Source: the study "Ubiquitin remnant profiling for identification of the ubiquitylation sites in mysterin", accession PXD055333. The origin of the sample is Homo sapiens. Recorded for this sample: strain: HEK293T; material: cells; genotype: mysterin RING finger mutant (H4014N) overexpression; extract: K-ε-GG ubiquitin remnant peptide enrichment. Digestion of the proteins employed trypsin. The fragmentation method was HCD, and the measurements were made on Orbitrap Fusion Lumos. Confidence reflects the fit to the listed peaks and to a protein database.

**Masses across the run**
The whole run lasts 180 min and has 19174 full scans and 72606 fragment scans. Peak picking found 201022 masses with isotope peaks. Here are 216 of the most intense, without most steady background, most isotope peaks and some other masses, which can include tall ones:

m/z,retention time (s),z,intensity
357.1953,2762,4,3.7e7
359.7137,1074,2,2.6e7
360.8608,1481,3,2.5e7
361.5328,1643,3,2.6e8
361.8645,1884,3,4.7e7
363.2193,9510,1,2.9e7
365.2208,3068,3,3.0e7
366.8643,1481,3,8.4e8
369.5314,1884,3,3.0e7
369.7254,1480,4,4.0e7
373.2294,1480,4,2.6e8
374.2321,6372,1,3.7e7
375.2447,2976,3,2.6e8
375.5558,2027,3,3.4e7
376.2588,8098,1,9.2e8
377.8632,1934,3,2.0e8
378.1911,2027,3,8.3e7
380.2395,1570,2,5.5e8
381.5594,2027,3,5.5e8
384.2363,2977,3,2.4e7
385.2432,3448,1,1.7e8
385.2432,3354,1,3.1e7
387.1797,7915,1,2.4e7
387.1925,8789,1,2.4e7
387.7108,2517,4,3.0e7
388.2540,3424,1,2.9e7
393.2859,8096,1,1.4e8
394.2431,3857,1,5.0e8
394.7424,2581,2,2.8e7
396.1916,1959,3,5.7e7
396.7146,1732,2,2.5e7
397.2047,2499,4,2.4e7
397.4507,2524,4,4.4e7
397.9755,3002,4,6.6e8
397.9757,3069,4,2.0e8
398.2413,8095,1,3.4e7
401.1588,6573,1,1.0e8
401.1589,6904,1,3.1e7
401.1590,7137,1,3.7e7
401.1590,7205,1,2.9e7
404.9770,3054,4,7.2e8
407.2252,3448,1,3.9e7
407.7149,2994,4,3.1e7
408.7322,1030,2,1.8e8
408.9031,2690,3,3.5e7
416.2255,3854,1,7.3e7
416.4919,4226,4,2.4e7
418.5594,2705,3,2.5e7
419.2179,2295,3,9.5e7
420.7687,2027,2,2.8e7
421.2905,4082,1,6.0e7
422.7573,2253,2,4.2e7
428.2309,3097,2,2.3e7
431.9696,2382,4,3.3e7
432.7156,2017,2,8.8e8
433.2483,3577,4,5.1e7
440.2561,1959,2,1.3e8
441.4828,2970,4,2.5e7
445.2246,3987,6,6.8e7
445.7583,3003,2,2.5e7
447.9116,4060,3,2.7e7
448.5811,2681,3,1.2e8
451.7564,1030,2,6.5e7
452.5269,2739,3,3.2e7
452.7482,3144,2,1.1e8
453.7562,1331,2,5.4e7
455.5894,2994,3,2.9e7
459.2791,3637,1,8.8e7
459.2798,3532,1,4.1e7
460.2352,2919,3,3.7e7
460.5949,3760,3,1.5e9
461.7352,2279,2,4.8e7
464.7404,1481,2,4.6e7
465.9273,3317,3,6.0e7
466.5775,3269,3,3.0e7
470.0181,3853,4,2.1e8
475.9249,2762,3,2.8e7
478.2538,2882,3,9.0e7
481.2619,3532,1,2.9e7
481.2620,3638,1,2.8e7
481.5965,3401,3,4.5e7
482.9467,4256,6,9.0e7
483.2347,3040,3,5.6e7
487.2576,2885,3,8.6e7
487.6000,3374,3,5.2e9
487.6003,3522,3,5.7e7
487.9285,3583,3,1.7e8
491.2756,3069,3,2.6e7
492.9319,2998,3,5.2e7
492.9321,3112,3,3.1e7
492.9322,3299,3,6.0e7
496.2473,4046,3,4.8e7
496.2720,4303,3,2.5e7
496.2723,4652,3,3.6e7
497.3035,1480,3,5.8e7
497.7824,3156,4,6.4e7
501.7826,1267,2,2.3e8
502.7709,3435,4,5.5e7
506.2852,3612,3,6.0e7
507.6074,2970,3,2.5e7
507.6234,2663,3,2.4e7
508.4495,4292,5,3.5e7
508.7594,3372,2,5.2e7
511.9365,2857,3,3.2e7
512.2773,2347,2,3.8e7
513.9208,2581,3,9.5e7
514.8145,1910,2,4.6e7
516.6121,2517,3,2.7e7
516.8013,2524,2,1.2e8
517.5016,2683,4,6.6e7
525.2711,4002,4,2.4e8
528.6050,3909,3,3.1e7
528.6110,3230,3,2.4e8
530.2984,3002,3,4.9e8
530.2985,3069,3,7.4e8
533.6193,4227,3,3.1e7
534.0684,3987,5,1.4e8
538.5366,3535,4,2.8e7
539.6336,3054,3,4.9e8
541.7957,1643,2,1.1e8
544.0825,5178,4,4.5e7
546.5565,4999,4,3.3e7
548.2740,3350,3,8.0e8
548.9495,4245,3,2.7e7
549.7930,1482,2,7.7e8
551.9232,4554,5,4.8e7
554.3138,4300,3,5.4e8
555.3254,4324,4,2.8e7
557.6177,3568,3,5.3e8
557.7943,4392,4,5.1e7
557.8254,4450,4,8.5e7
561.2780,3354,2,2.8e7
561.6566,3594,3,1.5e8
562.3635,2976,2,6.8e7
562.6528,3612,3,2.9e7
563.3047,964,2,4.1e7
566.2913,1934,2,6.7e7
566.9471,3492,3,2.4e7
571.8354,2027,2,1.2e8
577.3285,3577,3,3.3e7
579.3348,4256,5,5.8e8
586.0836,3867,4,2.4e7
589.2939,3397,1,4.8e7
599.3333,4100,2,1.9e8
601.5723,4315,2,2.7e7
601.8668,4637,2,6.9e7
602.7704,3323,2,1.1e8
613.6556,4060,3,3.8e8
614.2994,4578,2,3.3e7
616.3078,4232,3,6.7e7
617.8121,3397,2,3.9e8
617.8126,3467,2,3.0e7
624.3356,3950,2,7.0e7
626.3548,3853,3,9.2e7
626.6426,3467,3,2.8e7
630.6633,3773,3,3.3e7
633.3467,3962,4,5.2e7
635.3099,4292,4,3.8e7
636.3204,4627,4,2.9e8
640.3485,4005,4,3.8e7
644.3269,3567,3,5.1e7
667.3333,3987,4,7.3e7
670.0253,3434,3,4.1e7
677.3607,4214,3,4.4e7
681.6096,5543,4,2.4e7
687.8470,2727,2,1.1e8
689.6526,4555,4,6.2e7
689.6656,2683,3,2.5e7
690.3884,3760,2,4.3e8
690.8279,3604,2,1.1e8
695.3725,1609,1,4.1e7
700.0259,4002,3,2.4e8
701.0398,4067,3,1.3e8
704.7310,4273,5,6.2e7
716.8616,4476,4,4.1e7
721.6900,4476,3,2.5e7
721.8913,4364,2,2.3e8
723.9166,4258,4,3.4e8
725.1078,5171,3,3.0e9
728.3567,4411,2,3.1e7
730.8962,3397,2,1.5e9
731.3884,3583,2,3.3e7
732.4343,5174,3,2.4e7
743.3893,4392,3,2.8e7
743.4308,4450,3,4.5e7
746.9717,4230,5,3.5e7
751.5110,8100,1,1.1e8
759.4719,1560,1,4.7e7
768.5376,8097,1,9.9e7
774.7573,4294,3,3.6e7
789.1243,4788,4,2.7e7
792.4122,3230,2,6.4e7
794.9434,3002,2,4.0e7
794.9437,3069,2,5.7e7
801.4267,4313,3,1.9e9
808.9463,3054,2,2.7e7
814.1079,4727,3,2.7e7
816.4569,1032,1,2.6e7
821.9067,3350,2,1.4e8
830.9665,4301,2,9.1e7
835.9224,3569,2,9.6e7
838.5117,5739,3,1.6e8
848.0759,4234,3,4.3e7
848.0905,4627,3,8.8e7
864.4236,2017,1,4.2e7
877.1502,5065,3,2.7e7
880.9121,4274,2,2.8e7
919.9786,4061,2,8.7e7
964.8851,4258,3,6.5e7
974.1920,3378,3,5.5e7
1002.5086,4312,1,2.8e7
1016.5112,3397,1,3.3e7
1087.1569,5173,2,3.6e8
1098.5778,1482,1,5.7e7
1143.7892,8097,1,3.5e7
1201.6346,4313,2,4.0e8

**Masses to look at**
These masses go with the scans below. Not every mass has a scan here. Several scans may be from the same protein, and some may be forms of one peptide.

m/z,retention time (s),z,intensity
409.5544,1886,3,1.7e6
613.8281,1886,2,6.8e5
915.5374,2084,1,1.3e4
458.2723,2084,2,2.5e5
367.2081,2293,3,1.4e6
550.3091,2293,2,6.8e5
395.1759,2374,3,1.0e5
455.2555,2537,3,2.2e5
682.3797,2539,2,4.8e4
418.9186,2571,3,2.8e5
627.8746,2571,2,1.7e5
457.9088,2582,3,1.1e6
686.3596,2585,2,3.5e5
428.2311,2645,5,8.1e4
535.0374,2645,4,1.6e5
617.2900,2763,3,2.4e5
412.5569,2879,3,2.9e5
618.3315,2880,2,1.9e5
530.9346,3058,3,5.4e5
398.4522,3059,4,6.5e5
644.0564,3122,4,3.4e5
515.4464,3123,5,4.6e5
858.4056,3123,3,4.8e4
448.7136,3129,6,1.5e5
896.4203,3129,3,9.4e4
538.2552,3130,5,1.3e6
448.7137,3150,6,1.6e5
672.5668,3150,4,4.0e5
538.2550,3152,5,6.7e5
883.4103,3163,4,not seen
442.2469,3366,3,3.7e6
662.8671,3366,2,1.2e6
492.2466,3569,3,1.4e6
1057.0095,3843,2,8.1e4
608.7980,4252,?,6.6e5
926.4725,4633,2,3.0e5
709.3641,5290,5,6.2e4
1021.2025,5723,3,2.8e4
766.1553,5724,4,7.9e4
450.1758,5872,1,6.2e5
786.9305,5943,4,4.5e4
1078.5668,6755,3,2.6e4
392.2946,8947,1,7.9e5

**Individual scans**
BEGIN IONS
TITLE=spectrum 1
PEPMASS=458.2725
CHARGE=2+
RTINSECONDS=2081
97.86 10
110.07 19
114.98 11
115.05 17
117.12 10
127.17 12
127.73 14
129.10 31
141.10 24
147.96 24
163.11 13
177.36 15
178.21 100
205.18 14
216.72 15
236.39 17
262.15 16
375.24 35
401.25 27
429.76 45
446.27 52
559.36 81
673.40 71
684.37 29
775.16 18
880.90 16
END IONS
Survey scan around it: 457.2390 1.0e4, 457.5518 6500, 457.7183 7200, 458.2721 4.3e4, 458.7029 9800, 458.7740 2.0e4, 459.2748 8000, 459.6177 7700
Interpreted peaks:
y2 262.15
y3 375.24
y4 446.27
y5 559.36
y6 673.40
Best hit: K(+114.04)NLALSR - high, 99%
Source protein: Lipolysis-stimulated lipoprotein receptor (LSR, Q86X29) (or a close relative)

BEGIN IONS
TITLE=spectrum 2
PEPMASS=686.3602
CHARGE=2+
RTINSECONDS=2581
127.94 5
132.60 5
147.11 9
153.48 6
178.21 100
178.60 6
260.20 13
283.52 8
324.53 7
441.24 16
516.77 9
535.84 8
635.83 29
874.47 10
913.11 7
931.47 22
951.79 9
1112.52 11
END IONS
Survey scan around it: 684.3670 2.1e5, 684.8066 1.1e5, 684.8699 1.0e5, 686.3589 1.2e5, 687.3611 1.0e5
Interpreted peaks:
y1 147.11
y2 260.20
y8 874.47
y9 931.47
y11^2 635.83
b3 441.24
b10 1112.52
Best hit: TPK(+114.04)GPSSVEDIK - fairly high, 90%
Source protein: Nucleophosmin (NPM1, P06748)

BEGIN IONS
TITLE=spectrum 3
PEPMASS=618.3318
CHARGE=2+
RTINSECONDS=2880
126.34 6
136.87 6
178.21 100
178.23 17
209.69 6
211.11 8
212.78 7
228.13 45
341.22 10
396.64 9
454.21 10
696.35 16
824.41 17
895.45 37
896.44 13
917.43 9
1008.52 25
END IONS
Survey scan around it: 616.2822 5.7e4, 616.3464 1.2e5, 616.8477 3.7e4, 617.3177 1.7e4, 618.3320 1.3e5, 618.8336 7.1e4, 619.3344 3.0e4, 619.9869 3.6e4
Interpreted peaks:
y3 454.21
y4 696.35
y5 824.41
y6 895.45
y7 1008.52
b2 228.13
b3 341.22
b2-NH3 211.11
Best hit: LNLAQK(+114.04)C(+57.02)FK - high, 98%
Source protein: NEDD8 ultimate buster 1 (NUB1, Q9Y5A7)

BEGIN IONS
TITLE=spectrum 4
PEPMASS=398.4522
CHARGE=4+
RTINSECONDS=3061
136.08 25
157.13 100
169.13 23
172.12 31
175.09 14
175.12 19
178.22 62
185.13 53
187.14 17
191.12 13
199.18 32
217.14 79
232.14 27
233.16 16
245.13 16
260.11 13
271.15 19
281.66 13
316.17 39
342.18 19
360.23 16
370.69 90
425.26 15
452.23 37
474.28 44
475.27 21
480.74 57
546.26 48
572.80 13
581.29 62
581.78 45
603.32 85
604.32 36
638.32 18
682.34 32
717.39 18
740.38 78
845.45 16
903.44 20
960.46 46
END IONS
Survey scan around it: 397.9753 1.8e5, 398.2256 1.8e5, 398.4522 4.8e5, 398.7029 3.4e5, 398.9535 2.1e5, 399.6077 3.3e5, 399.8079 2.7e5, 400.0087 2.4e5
Interpreted peaks:
y1 175.12
y2 232.14
y3 474.28
y4 603.32
y5 740.38
y5^2 370.69
y6 903.44
y6^2 452.23
y7 960.46
y7^2 480.74
y8^2 546.26
y9^2 581.78
y10^2 638.32
b2 185.13
b3 316.17
a2 157.13
int. LM-CO 217.14
int. LM 245.13
int. AMG 260.11
Imm-Y 136.08
Best hit: ALMLAMGYHEK(+114.04)GR - high, 99%
Source protein: NEDD8 ultimate buster 1 (NUB1, Q9Y5A7)

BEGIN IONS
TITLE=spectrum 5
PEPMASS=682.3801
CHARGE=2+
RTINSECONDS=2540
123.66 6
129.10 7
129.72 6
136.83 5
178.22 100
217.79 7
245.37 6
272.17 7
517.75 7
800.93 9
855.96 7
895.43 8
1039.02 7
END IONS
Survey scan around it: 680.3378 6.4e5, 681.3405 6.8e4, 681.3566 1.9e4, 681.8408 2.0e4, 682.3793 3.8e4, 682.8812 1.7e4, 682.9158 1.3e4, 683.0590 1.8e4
Interpreted peaks:
y6 895.43
y1-H2O 129.10
Best hit: KLNLAQK(+114.04)C(+57.02)FK - low, 40%; K(+114.04)LNLAQKC(+57.02)FK - very low, 15%
Source protein: NEDD8 ultimate buster 1 (NUB1, Q9Y5A7), if the peptide is right

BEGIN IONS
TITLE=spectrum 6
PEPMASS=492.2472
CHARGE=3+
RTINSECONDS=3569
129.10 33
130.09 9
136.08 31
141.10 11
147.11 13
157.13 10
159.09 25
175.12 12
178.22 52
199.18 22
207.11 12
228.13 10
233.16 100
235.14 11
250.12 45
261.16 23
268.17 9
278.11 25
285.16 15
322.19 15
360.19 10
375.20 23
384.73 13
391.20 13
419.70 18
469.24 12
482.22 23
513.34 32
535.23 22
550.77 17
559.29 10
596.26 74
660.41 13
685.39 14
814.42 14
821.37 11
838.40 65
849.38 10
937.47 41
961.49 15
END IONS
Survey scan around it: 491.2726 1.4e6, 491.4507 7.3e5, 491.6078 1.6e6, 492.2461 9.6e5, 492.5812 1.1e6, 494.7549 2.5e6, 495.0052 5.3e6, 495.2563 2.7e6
Interpreted peaks:
y1 175.12
y2 322.19
y3 482.22
y4 596.26
y5 838.40
y5^2 419.70
y6 937.47
y6^2 469.24
y7^2 550.77
b2 261.16
b3 375.20
y5-NH3 821.37
a2 233.16
int. IN 228.13
int. NY-CO 250.12
int. NY 278.11
int. INY 391.20
Imm-Y 136.08
Best hit: FINYVK(+114.04)NC(+57.02)FR - high, 99%
Source protein: Nucleophosmin (NPM1, P06748)

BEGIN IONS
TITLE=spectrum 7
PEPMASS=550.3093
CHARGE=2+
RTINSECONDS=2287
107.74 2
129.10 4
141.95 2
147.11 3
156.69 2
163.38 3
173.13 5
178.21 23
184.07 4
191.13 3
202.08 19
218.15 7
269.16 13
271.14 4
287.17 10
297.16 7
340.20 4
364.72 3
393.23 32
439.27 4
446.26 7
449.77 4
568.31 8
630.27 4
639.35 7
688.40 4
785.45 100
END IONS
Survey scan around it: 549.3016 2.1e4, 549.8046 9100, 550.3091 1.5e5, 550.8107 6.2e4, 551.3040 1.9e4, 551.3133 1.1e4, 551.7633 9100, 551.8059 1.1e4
Interpreted peaks:
y1 147.11
y2 218.15
y4 446.26
y5 688.40
y6 785.45
y6^2 393.23
y7^2 449.77
b3 202.08
y1-H2O 129.10
b3-H2O 184.07
b4-H2O 297.16
int. PK(+114.04) 340.20
int. PK(+114.04)V 439.27
int. PK(+114.04)VE 568.31
int. PK(+114.04)VEA 639.35
Best hit: GGSLPK(+114.04)VEAK - high, 99%
Source protein: Nucleophosmin (NPM1, P06748)

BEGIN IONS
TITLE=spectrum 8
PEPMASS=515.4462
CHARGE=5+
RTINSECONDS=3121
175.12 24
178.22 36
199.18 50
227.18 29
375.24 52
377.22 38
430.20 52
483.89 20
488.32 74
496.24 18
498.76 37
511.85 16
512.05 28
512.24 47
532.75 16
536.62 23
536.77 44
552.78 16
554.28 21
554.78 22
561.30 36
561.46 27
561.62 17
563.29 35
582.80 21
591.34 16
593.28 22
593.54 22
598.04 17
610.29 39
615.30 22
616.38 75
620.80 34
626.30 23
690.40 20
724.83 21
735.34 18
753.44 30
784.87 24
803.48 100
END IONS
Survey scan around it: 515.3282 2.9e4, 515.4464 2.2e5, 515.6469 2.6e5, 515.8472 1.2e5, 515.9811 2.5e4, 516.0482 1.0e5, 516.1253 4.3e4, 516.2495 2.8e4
Interpreted peaks:
y1 175.12
y3 375.24
y4 488.32
y5 616.38
y6 753.44
y6^2 377.22
y8^2 498.76
y9^2 563.29
y10^2 620.80
y12^2 735.34
y13^2 784.87
y15^3 615.30
b4 430.20
b9^2 552.78
b10^2 610.29
b12^2 724.83
y9-H2O^2 554.28
y9-NH3^2 554.78
p-H2O^5 511.85
p-NH3^5 512.05
p-NH3^5 iso1 512.24
Best hit: ADKDYHFKVDNDENEHQLSLR - high, 99%
Source protein: Nucleophosmin (NPM1, P06748)

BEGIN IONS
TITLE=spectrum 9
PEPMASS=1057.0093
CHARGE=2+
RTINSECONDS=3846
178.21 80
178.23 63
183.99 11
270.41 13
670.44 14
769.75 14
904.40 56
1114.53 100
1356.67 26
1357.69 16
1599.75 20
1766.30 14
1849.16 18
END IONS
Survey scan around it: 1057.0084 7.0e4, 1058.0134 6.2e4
Interpreted peaks:
y7 904.40
y9 1114.53
y10 1356.67
y12 1599.75
Best hit: SQGQLNEK(+114.04)PLPEGWEMR - fairly high, 90%
Source protein: E3 ubiquitin-protein ligase Itchy homolog (ITCH, Q96J02)

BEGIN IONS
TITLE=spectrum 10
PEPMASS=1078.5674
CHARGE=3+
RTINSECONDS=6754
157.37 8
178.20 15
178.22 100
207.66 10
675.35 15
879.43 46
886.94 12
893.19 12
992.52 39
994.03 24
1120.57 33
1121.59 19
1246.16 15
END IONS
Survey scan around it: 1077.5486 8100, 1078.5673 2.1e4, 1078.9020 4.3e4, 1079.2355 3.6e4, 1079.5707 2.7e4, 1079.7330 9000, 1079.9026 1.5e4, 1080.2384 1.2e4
Interpreted peaks:
y6 675.35
y8 879.43
y9 992.52
y10 1120.57
y18^2 994.03
y22^2 1246.16
b18^2 1121.59
Best hit: (-17.03)-QLFK(+114.04)ELYIDPSKVDNLLQLGFTAQEAR - low, 60%
Source protein: NEDD8 ultimate buster 1 (NUB1, Q9Y5A7), if the peptide is right

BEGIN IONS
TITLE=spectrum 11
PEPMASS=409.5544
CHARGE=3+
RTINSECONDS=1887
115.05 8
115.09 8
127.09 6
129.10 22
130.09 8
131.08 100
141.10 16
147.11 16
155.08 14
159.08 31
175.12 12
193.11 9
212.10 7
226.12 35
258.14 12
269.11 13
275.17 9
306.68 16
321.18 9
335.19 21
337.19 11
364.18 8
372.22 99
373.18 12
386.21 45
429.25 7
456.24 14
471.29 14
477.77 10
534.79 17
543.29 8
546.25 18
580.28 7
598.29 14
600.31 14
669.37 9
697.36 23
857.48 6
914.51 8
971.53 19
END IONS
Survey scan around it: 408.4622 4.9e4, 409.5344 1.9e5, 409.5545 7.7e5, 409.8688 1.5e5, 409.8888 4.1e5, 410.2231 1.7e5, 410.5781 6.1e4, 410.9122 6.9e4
Interpreted peaks:
y1 147.11
y2 275.17
y3 372.22
y4 471.29
y7 857.48
y7^2 429.25
y8 914.51
y9 971.53
y10^2 534.79
b2 159.08
y1-H2O 129.10
y1-NH3 130.09
y2-NH3 258.14
a2 131.08
int. GG 115.05
int. PG-CO 127.09
int. PG 155.08
int. PGG 212.10
int. PQ 226.12
int. PGGGSK(+114.04) 598.29
Best hit: SAPGGGSK(+114.04)VPQK - high, 99%
Source protein: Nucleophosmin (NPM1, P06748)

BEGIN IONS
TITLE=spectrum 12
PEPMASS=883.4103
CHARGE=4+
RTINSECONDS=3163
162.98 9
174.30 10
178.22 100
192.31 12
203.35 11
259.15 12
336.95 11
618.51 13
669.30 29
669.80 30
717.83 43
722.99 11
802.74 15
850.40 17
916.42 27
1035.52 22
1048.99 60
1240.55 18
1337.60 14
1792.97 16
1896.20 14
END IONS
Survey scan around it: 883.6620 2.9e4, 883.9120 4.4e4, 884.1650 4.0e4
Interpreted peaks:
y11 1240.55
y12 1337.60
y12^2 669.30
y16^2 850.40
b10^2 717.83
b13^2 916.42
b16^2 1048.99
y12^2 iso1 669.80
Best hit: RRPHK(+114.04)EEEEEAYYPPAPPPYSETDSQASR - low, 60%
Source protein: Lipolysis-stimulated lipoprotein receptor (LSR, Q86X29), if the peptide is right

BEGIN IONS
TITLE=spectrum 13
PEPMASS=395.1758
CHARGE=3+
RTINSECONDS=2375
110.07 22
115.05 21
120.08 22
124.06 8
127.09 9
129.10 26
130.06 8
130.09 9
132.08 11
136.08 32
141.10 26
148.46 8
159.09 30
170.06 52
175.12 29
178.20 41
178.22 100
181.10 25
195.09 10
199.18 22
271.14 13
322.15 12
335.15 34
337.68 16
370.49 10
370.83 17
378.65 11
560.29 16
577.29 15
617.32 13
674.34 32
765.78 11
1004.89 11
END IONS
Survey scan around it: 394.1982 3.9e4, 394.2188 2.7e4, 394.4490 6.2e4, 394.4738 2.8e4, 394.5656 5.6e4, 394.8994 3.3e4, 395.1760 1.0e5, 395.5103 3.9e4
Interpreted peaks:
y1 175.12
y2 335.15
y3 577.29
y4 674.34
y4^2 337.68
a2 322.15
Imm-Y 136.08
Imm-W 159.09
Best hit: WYC(+57.02)PK(+114.04)C(+57.02)R - medium, 80%
Source protein: Inhibitor of growth protein 1 (ING1, Q9UK53) (or a close relative), if the peptide is right

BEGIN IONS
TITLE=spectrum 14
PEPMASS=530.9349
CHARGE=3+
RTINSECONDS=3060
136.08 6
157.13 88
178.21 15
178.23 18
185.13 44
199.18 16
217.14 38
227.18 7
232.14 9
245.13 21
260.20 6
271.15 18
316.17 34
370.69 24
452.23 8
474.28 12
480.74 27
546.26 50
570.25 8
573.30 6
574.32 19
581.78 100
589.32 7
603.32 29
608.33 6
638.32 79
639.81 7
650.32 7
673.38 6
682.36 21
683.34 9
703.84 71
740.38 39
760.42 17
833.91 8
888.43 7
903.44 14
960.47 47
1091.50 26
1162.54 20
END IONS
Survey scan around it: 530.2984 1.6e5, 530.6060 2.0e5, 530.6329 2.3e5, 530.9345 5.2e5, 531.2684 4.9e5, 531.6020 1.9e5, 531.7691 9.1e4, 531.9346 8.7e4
Same neutral mass as scan 4, at another charge and at about the same time. Shared peaks include that scan's y5^2, y6, y6^2, y7, y7^2, y8^2, y9^2 and y10^2.
Interpreted peaks:
y2 232.14
y3 474.28
y4 603.32
y5 740.38
y5^2 370.69
y6 903.44
y6^2 452.23
y7 960.47
y7^2 480.74
y8 1091.50
y8^2 546.26
y9 1162.54
y9^2 581.78
y10^2 638.32
y11^2 703.84
b2 185.13
b3 316.17
a2 157.13
int. LM-CO 217.14
int. LM 245.13
Imm-Y 136.08
Best hit: ALMLAMGYHEK(+114.04)GR - high, 99%
Source protein: NEDD8 ultimate buster 1 (NUB1, Q9Y5A7)

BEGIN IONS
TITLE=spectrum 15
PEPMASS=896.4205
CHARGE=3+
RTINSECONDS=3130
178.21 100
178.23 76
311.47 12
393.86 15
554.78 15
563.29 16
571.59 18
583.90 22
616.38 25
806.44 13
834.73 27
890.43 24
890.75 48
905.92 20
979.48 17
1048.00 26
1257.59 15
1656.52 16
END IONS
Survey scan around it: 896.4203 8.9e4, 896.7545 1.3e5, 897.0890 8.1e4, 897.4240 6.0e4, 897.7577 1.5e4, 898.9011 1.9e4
Interpreted peaks:
y5 616.38
y9^2 563.29
y14^2 905.92
y15^2 979.48
y16^2 1048.00
y9-NH3^2 554.78
p-H2O^3 890.43
p-NH3^3 890.75
Best hit: ADKDYHFK(+114.04)VDNDENEHQLSLR - fairly high, 85%
Source protein: Nucleophosmin (NPM1, P06748)

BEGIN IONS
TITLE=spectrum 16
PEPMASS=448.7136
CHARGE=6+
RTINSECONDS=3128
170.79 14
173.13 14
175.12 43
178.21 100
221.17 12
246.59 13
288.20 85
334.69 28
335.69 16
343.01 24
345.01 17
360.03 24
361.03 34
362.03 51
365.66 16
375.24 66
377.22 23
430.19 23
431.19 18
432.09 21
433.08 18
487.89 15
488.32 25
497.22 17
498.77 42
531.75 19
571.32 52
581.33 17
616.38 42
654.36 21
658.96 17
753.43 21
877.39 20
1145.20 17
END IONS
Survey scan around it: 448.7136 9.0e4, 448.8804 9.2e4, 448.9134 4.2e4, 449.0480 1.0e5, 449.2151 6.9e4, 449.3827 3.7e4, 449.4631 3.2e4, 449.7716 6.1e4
Compared with scan 8, this peptide measures about 114.04 Da heavier. Shared peaks include scan 8's b4, y1, y3, y4, y5, y6, y6^2 and y8^2.
Interpreted peaks:
y1 175.12
y2 288.20
y3 375.24
y4 488.32
y5 616.38
y6 753.43
y6^2 377.22
y8^2 498.77
b4 430.19
b6^2 365.66
b7 877.39
Best hit: ADKDYHFK(+114.04)VDNDENEHQLSLR - fairly high, 90%; ADK(+114.04)DYHFKVDNDENEHQLSLR - very low, 10%
Source protein: Nucleophosmin (NPM1, P06748)

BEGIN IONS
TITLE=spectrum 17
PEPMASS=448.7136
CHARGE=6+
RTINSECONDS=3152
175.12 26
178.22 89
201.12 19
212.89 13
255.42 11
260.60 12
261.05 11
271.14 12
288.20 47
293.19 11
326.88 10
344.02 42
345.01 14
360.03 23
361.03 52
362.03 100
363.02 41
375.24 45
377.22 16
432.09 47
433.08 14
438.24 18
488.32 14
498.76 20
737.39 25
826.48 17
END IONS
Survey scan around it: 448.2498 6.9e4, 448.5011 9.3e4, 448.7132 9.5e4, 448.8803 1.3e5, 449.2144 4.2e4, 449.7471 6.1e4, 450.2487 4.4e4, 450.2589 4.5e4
Same precursor as scan 16 and at about the same time. A modification may sit on another residue here, which would move the fragments between the two sites. Shared peaks include that scan's y1, y2, y3, y4, y6^2 and y8^2.
Interpreted peaks:
y1 175.12
y2 288.20
y3 375.24
y4 488.32
y6^2 377.22
y8^2 498.76
Best hit: ADK(+114.04)DYHFKVDNDENEHQLSLR - low, 55%; ADKDYHFK(+114.04)VDNDENEHQLSLR - very low, 35%
Source protein: Nucleophosmin (NPM1, P06748)

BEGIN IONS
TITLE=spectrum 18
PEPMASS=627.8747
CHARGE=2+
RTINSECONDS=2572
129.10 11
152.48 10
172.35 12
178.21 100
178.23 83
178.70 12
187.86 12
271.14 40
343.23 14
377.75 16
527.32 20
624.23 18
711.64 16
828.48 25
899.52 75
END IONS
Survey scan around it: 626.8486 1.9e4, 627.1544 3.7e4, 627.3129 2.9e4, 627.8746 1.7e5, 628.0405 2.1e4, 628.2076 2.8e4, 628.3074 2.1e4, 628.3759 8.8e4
Interpreted peaks:
y3 343.23
y5 527.32
y8 828.48
y9 899.52
y1-H2O 129.10
Best hit: LK(+114.04)ATVTPSPVK - fairly high, 90%
Source protein: Nuclear ubiquitous casein and cyclin-dependent kinase substrate 1 (NUCKS1, Q9H1E3)

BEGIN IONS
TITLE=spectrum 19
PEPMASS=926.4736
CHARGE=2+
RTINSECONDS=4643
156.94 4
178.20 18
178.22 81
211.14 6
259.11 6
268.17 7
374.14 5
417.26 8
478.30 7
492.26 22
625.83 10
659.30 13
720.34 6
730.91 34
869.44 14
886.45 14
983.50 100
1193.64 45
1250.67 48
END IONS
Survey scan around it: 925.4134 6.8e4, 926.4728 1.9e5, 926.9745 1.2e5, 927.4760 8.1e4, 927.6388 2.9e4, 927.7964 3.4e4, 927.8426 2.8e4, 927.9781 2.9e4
Interpreted peaks:
y2 417.26
y6 886.45
y7 983.50
y7^2 492.26
y9 1193.64
y10 1250.67
y10^2 625.83
y12^2 730.91
b6 659.30
b8 869.44
b2-H2O 259.11
b3-H2O 374.14
int. PL 211.14
int. PLG 268.17
int. PLGPL 478.30
Best hit: EFDPLGPLPPGWEK(+114.04)R - fairly high, 90%
Source protein: E3 ubiquitin-protein ligase Itchy homolog (ITCH, Q96J02)

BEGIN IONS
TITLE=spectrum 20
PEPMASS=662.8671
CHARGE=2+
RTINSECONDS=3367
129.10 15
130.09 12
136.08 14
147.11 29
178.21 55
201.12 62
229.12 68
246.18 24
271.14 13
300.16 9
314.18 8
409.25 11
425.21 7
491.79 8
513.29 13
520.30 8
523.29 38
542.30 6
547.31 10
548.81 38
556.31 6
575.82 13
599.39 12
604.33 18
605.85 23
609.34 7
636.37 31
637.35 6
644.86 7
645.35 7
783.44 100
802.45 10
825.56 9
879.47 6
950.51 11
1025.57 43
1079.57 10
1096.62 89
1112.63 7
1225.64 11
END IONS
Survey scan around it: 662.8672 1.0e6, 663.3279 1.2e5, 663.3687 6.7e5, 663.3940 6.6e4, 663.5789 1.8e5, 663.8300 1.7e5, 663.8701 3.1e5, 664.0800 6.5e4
Interpreted peaks:
y1 147.11
y2 246.18
y3 409.25
y4 523.29
y5 636.37
y6 783.44
y7 1025.57
y7^2 513.29
y8 1096.62
y8^2 548.81
y9 1225.64
b2 229.12
b3 300.16
b6 802.45
y1-H2O 129.10
y1-NH3 130.09
y9-H2O^2 604.33
a2 201.12
int. AK(+114.04) 314.18
Imm-Y 136.08
Best hit: VEAK(+114.04)FINYVK - high, 99%
Source protein: Nucleophosmin (NPM1, P06748)

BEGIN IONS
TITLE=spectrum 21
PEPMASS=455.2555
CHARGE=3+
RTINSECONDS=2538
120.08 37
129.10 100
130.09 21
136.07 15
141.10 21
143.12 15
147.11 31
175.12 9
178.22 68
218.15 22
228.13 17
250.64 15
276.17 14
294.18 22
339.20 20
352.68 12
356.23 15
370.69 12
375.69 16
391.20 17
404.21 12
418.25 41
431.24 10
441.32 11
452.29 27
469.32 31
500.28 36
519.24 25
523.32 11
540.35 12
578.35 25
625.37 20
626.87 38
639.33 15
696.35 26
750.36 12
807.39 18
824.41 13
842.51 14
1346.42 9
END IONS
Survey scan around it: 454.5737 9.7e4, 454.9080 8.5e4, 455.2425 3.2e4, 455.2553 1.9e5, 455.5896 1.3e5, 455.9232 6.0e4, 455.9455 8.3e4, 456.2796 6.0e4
Compared with scan 3, this peptide measures about 128.10 Da heavier. The peaks in common include that scan's y4 and y5. Moved by the same mass: scan 3's b2 to 356.23 (b3 here), b3 to 469.32 (b4 here).
Interpreted peaks:
y1 147.11
y2 294.18
y4 696.35
y5 824.41
b3 356.23
b4 469.32
b5 540.35
y1-H2O 129.10
y1-NH3 130.09
y2-H2O 276.17
y5-NH3 807.39
b3-NH3 339.20
b4-NH3 452.29
b5-NH3 523.32
a4 441.32
Imm-F 120.08
Best hit: KLNLAQK(+114.04)C(+57.02)FK - high, 99%
Source protein: NEDD8 ultimate buster 1 (NUB1, Q9Y5A7)

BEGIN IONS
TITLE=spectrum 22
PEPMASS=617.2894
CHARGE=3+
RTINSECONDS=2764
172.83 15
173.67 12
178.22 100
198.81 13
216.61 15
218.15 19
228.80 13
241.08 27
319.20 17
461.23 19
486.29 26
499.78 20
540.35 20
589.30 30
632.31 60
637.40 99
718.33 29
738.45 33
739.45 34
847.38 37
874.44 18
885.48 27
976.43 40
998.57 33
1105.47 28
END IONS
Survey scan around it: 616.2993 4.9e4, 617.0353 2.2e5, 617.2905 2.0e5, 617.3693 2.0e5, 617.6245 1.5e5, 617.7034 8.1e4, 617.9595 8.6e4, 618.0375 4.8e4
Interpreted peaks:
y2 218.15
y4 461.23
y5 589.30
y6 718.33
y7 847.38
y8 976.43
y9 1105.47
b4 632.31
b6 874.44
Best hit: K(+114.04)NFQLEEEEQNEAK - high, 99%
Source protein: NEDD8 ultimate buster 1 (NUB1, Q9Y5A7)

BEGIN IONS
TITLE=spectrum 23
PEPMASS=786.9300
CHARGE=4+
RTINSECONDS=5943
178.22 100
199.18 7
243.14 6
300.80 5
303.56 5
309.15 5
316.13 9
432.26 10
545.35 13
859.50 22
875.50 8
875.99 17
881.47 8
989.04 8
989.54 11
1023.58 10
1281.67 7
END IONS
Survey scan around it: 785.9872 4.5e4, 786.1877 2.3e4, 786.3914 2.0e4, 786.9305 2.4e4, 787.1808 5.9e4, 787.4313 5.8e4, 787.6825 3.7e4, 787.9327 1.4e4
Interpreted peaks:
y3 432.26
y4 545.35
y7 859.50
y22^2 1281.67
b15^2 875.50
a2 199.18
b15^2 iso1 875.99
Best hit: ILNK(+114.04)PVGLKDLESIDPEFYNSLIWVK - low, 40%; ILNKPVGLK(+114.04)DLESIDPEFYNSLIWVK - very low, 20%
Source protein: E3 ubiquitin-protein ligase Itchy homolog (ITCH, Q96J02), if the peptide is right

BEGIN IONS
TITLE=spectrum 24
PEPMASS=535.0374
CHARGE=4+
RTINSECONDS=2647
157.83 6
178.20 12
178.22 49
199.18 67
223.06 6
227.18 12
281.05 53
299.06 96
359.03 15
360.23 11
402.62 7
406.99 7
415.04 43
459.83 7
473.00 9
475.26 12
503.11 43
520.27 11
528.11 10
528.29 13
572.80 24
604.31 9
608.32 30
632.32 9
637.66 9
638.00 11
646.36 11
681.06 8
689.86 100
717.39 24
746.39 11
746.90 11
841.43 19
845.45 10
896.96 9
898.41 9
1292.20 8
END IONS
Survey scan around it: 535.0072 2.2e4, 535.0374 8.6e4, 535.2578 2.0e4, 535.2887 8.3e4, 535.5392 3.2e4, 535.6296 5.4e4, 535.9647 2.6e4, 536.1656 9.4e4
Interpreted peaks:
y4 646.36
y5 717.39
y13^2 841.43
y15^3 637.66
b2 227.18
b13^2 746.39
y8-NH3^2 528.29
y14-NH3^2 896.96
a2 199.18
Best hit: LITQTFSHHNQLAQK(+114.04)TR - fairly high, 90%
Source protein: Nuclear migration protein nudC (NUDC, Q9Y266)

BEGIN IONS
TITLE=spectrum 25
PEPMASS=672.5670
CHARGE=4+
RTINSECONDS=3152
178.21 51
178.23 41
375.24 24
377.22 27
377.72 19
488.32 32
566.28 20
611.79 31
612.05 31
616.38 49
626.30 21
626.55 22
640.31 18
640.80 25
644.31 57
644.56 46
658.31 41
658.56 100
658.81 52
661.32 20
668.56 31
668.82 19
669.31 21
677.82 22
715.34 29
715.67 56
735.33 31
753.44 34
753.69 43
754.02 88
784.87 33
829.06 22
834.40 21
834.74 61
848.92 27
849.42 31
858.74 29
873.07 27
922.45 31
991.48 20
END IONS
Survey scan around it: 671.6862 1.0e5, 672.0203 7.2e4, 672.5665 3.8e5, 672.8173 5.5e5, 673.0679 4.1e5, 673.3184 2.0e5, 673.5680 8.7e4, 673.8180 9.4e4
Same neutral mass as scan 16, in a different charge state and at about the same time. A modification may sit on another residue here, which would move the fragments between the two sites. The peaks in common include scan 16's y3, y4, y5, y6 and y6^2.
Interpreted peaks:
y3 375.24
y4 488.32
y5 616.38
y6 753.44
y6^2 377.22
y11^2 677.82
y12^2 735.33
y13^2 784.87
y14^2 848.92
y14^3 566.28
y15^2 922.45
y17^3 715.34
y18^3 753.69
y19^3 834.40
y10-H2O^2 611.79
y11-H2O^2 668.82
y11-NH3^2 669.31
b10-H2O^2 658.31
b10-H2O^2 iso1 658.81
y17^3 iso1 715.67
y18^3 iso1 754.02
y19^3 iso1 834.74
y14^2 iso1 849.42
Best hit: ADK(+114.04)DYHFKVDNDENEHQLSLR - high, 98%
Source protein: Nucleophosmin (NPM1, P06748)

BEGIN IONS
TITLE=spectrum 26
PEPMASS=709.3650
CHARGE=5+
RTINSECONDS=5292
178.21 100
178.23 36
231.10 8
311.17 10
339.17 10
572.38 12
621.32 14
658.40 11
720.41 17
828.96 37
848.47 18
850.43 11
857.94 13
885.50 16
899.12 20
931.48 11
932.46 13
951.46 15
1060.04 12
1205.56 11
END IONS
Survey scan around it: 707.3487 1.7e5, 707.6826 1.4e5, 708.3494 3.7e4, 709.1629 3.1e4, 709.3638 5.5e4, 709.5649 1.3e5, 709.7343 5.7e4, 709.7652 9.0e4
Interpreted peaks:
y4 658.40
y13^2 857.94
y14^2 931.48
y17^2 1060.04
b6 621.32
b6^2 311.17
b7 720.41
b8 848.47
Best hit: IEGHLAVQPTFTEGSLFFLLHGEEC(+57.02)AQK(+114.04)IR isolated at M+1 - low, 60%
Source protein: Armadillo repeat-containing protein 10 (ARMC10, Q8N2F6), if the peptide is right

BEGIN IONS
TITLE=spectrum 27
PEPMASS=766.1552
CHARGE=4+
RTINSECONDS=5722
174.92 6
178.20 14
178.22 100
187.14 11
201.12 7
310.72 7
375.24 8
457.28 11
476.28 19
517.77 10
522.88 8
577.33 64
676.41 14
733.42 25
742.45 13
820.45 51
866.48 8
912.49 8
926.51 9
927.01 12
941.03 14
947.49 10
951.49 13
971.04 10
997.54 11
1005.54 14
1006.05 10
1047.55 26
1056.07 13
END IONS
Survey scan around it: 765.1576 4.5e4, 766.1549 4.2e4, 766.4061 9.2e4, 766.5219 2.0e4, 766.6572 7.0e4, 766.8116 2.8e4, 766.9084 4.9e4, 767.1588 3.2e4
Interpreted peaks:
y3 375.24
y4 476.28
y5 577.33
y6 676.41
y7 733.42
y8 820.45
y9 951.49
b3 457.28
b6 742.45
b16^2 926.51
b18^2 1005.54
b19^2 1056.07
y10-H2O^2 517.77
b19-NH3^2 1047.55
a2 187.14
int. VT 201.12
b16^2 iso1 927.01
Best hit: TLK(+114.04)LATPTYGDLNHLVSATMSGVTTSLR - fairly high, 90%
Source protein: Tubulin beta-3 chain (TUBB3, Q13509)

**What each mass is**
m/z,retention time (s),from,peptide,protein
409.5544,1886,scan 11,SAPGGGSK(+114.04)VPQK,NPM1
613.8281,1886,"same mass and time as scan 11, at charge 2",SAPGGGSK(+114.04)VPQK,NPM1
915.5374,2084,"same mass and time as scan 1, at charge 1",K(+114.04)NLALSR,LSR (or a close relative)
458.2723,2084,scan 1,K(+114.04)NLALSR,LSR (or a close relative)
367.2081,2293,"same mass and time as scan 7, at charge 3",GGSLPK(+114.04)VEAK,NPM1
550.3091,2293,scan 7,GGSLPK(+114.04)VEAK,NPM1
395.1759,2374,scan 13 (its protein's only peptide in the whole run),WYC(+57.02)PK(+114.04)C(+57.02)R (uncertain),"ING1 (or a close relative), if the peptide is right (rests on one peptide)"
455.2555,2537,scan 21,KLNLAQK(+114.04)C(+57.02)FK,NUB1
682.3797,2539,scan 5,KLNLAQK(+114.04)C(+57.02)FK (only a guess),"NUB1, if the peptide is right"
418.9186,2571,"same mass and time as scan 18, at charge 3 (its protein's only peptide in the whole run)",LK(+114.04)ATVTPSPVK,NUCKS1 (rests on one peptide)
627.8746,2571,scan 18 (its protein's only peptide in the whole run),LK(+114.04)ATVTPSPVK,NUCKS1 (rests on one peptide)
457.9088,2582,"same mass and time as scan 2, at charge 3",TPK(+114.04)GPSSVEDIK,NPM1
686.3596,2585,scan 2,TPK(+114.04)GPSSVEDIK,NPM1
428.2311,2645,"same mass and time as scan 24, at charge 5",LITQTFSHHNQLAQK(+114.04)TR,NUDC
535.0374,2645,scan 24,LITQTFSHHNQLAQK(+114.04)TR,NUDC
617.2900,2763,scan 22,K(+114.04)NFQLEEEEQNEAK,NUB1
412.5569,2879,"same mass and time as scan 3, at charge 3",LNLAQK(+114.04)C(+57.02)FK,NUB1
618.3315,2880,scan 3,LNLAQK(+114.04)C(+57.02)FK,NUB1
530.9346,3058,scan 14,ALMLAMGYHEK(+114.04)GR,NUB1
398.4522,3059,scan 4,ALMLAMGYHEK(+114.04)GR,NUB1
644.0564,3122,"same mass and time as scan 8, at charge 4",ADKDYHFKVDNDENEHQLSLR,NPM1
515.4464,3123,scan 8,ADKDYHFKVDNDENEHQLSLR,NPM1
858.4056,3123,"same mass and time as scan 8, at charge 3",ADKDYHFKVDNDENEHQLSLR,NPM1
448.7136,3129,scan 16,ADKDYHFK(+114.04)VDNDENEHQLSLR (site uncertain),NPM1
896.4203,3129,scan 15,ADKDYHFK(+114.04)VDNDENEHQLSLR,NPM1
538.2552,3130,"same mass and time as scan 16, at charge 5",ADKDYHFK(+114.04)VDNDENEHQLSLR (site uncertain),NPM1
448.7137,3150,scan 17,ADK(+114.04)DYHFKVDNDENEHQLSLR (site uncertain),NPM1
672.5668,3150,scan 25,ADK(+114.04)DYHFKVDNDENEHQLSLR,NPM1
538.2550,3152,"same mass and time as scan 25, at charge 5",ADK(+114.04)DYHFKVDNDENEHQLSLR,NPM1
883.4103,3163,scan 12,RRPHK(+114.04)EEEEEAYYPPAPPPYSETDSQASR (uncertain),"LSR, if the peptide is right"
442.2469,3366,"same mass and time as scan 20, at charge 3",VEAK(+114.04)FINYVK,NPM1
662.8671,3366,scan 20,VEAK(+114.04)FINYVK,NPM1
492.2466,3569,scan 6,FINYVK(+114.04)NC(+57.02)FR,NPM1
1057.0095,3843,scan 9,SQGQLNEK(+114.04)PLPEGWEMR,ITCH
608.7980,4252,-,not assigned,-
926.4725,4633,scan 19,EFDPLGPLPPGWEK(+114.04)R,ITCH
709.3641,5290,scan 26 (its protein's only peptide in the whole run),IEGHLAVQPTFTEGSLFFLLHGEEC(+57.02)AQK(+114.04)IR isolated at M+1 (uncertain),"ARMC10, if the peptide is right (rests on one peptide)"
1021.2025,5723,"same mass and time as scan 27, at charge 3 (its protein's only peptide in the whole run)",TLK(+114.04)LATPTYGDLNHLVSATMSGVTTSLR,TUBB3 (rests on one peptide)
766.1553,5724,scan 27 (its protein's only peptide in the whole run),TLK(+114.04)LATPTYGDLNHLVSATMSGVTTSLR,TUBB3 (rests on one peptide)
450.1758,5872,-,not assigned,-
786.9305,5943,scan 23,ILNK(+114.04)PVGLKDLESIDPEFYNSLIWVK (only a guess),"ITCH, if the peptide is right"
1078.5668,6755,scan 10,(-17.03)-QLFK(+114.04)ELYIDPSKVDNLLQLGFTAQEAR (uncertain),"NUB1, if the peptide is right"
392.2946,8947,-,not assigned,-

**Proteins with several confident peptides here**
- Scans 2, 6, 7, 8, 11, 15, 16, 17, 20 and 25: 6 peptides of Nucleophosmin (NPM1, P06748). These scans cover residues 25-45, 143-154, 237-248 and 258-277 of its 294 residues.
- Scans 3, 4, 14, 21 and 22: 4 peptides of NEDD8 ultimate buster 1 (NUB1, Q9Y5A7). These scans cover residues 167-180, 232-244 and 306-315 of its 615 residues. Scans 5 and 10 may belong here too.
- Scans 9 and 19: 2 peptides of E3 ubiquitin-protein ligase Itchy homolog (ITCH, Q96J02). These scans cover residues 433-447 and 471-487 of its 903 residues. Scan 23 may belong here too.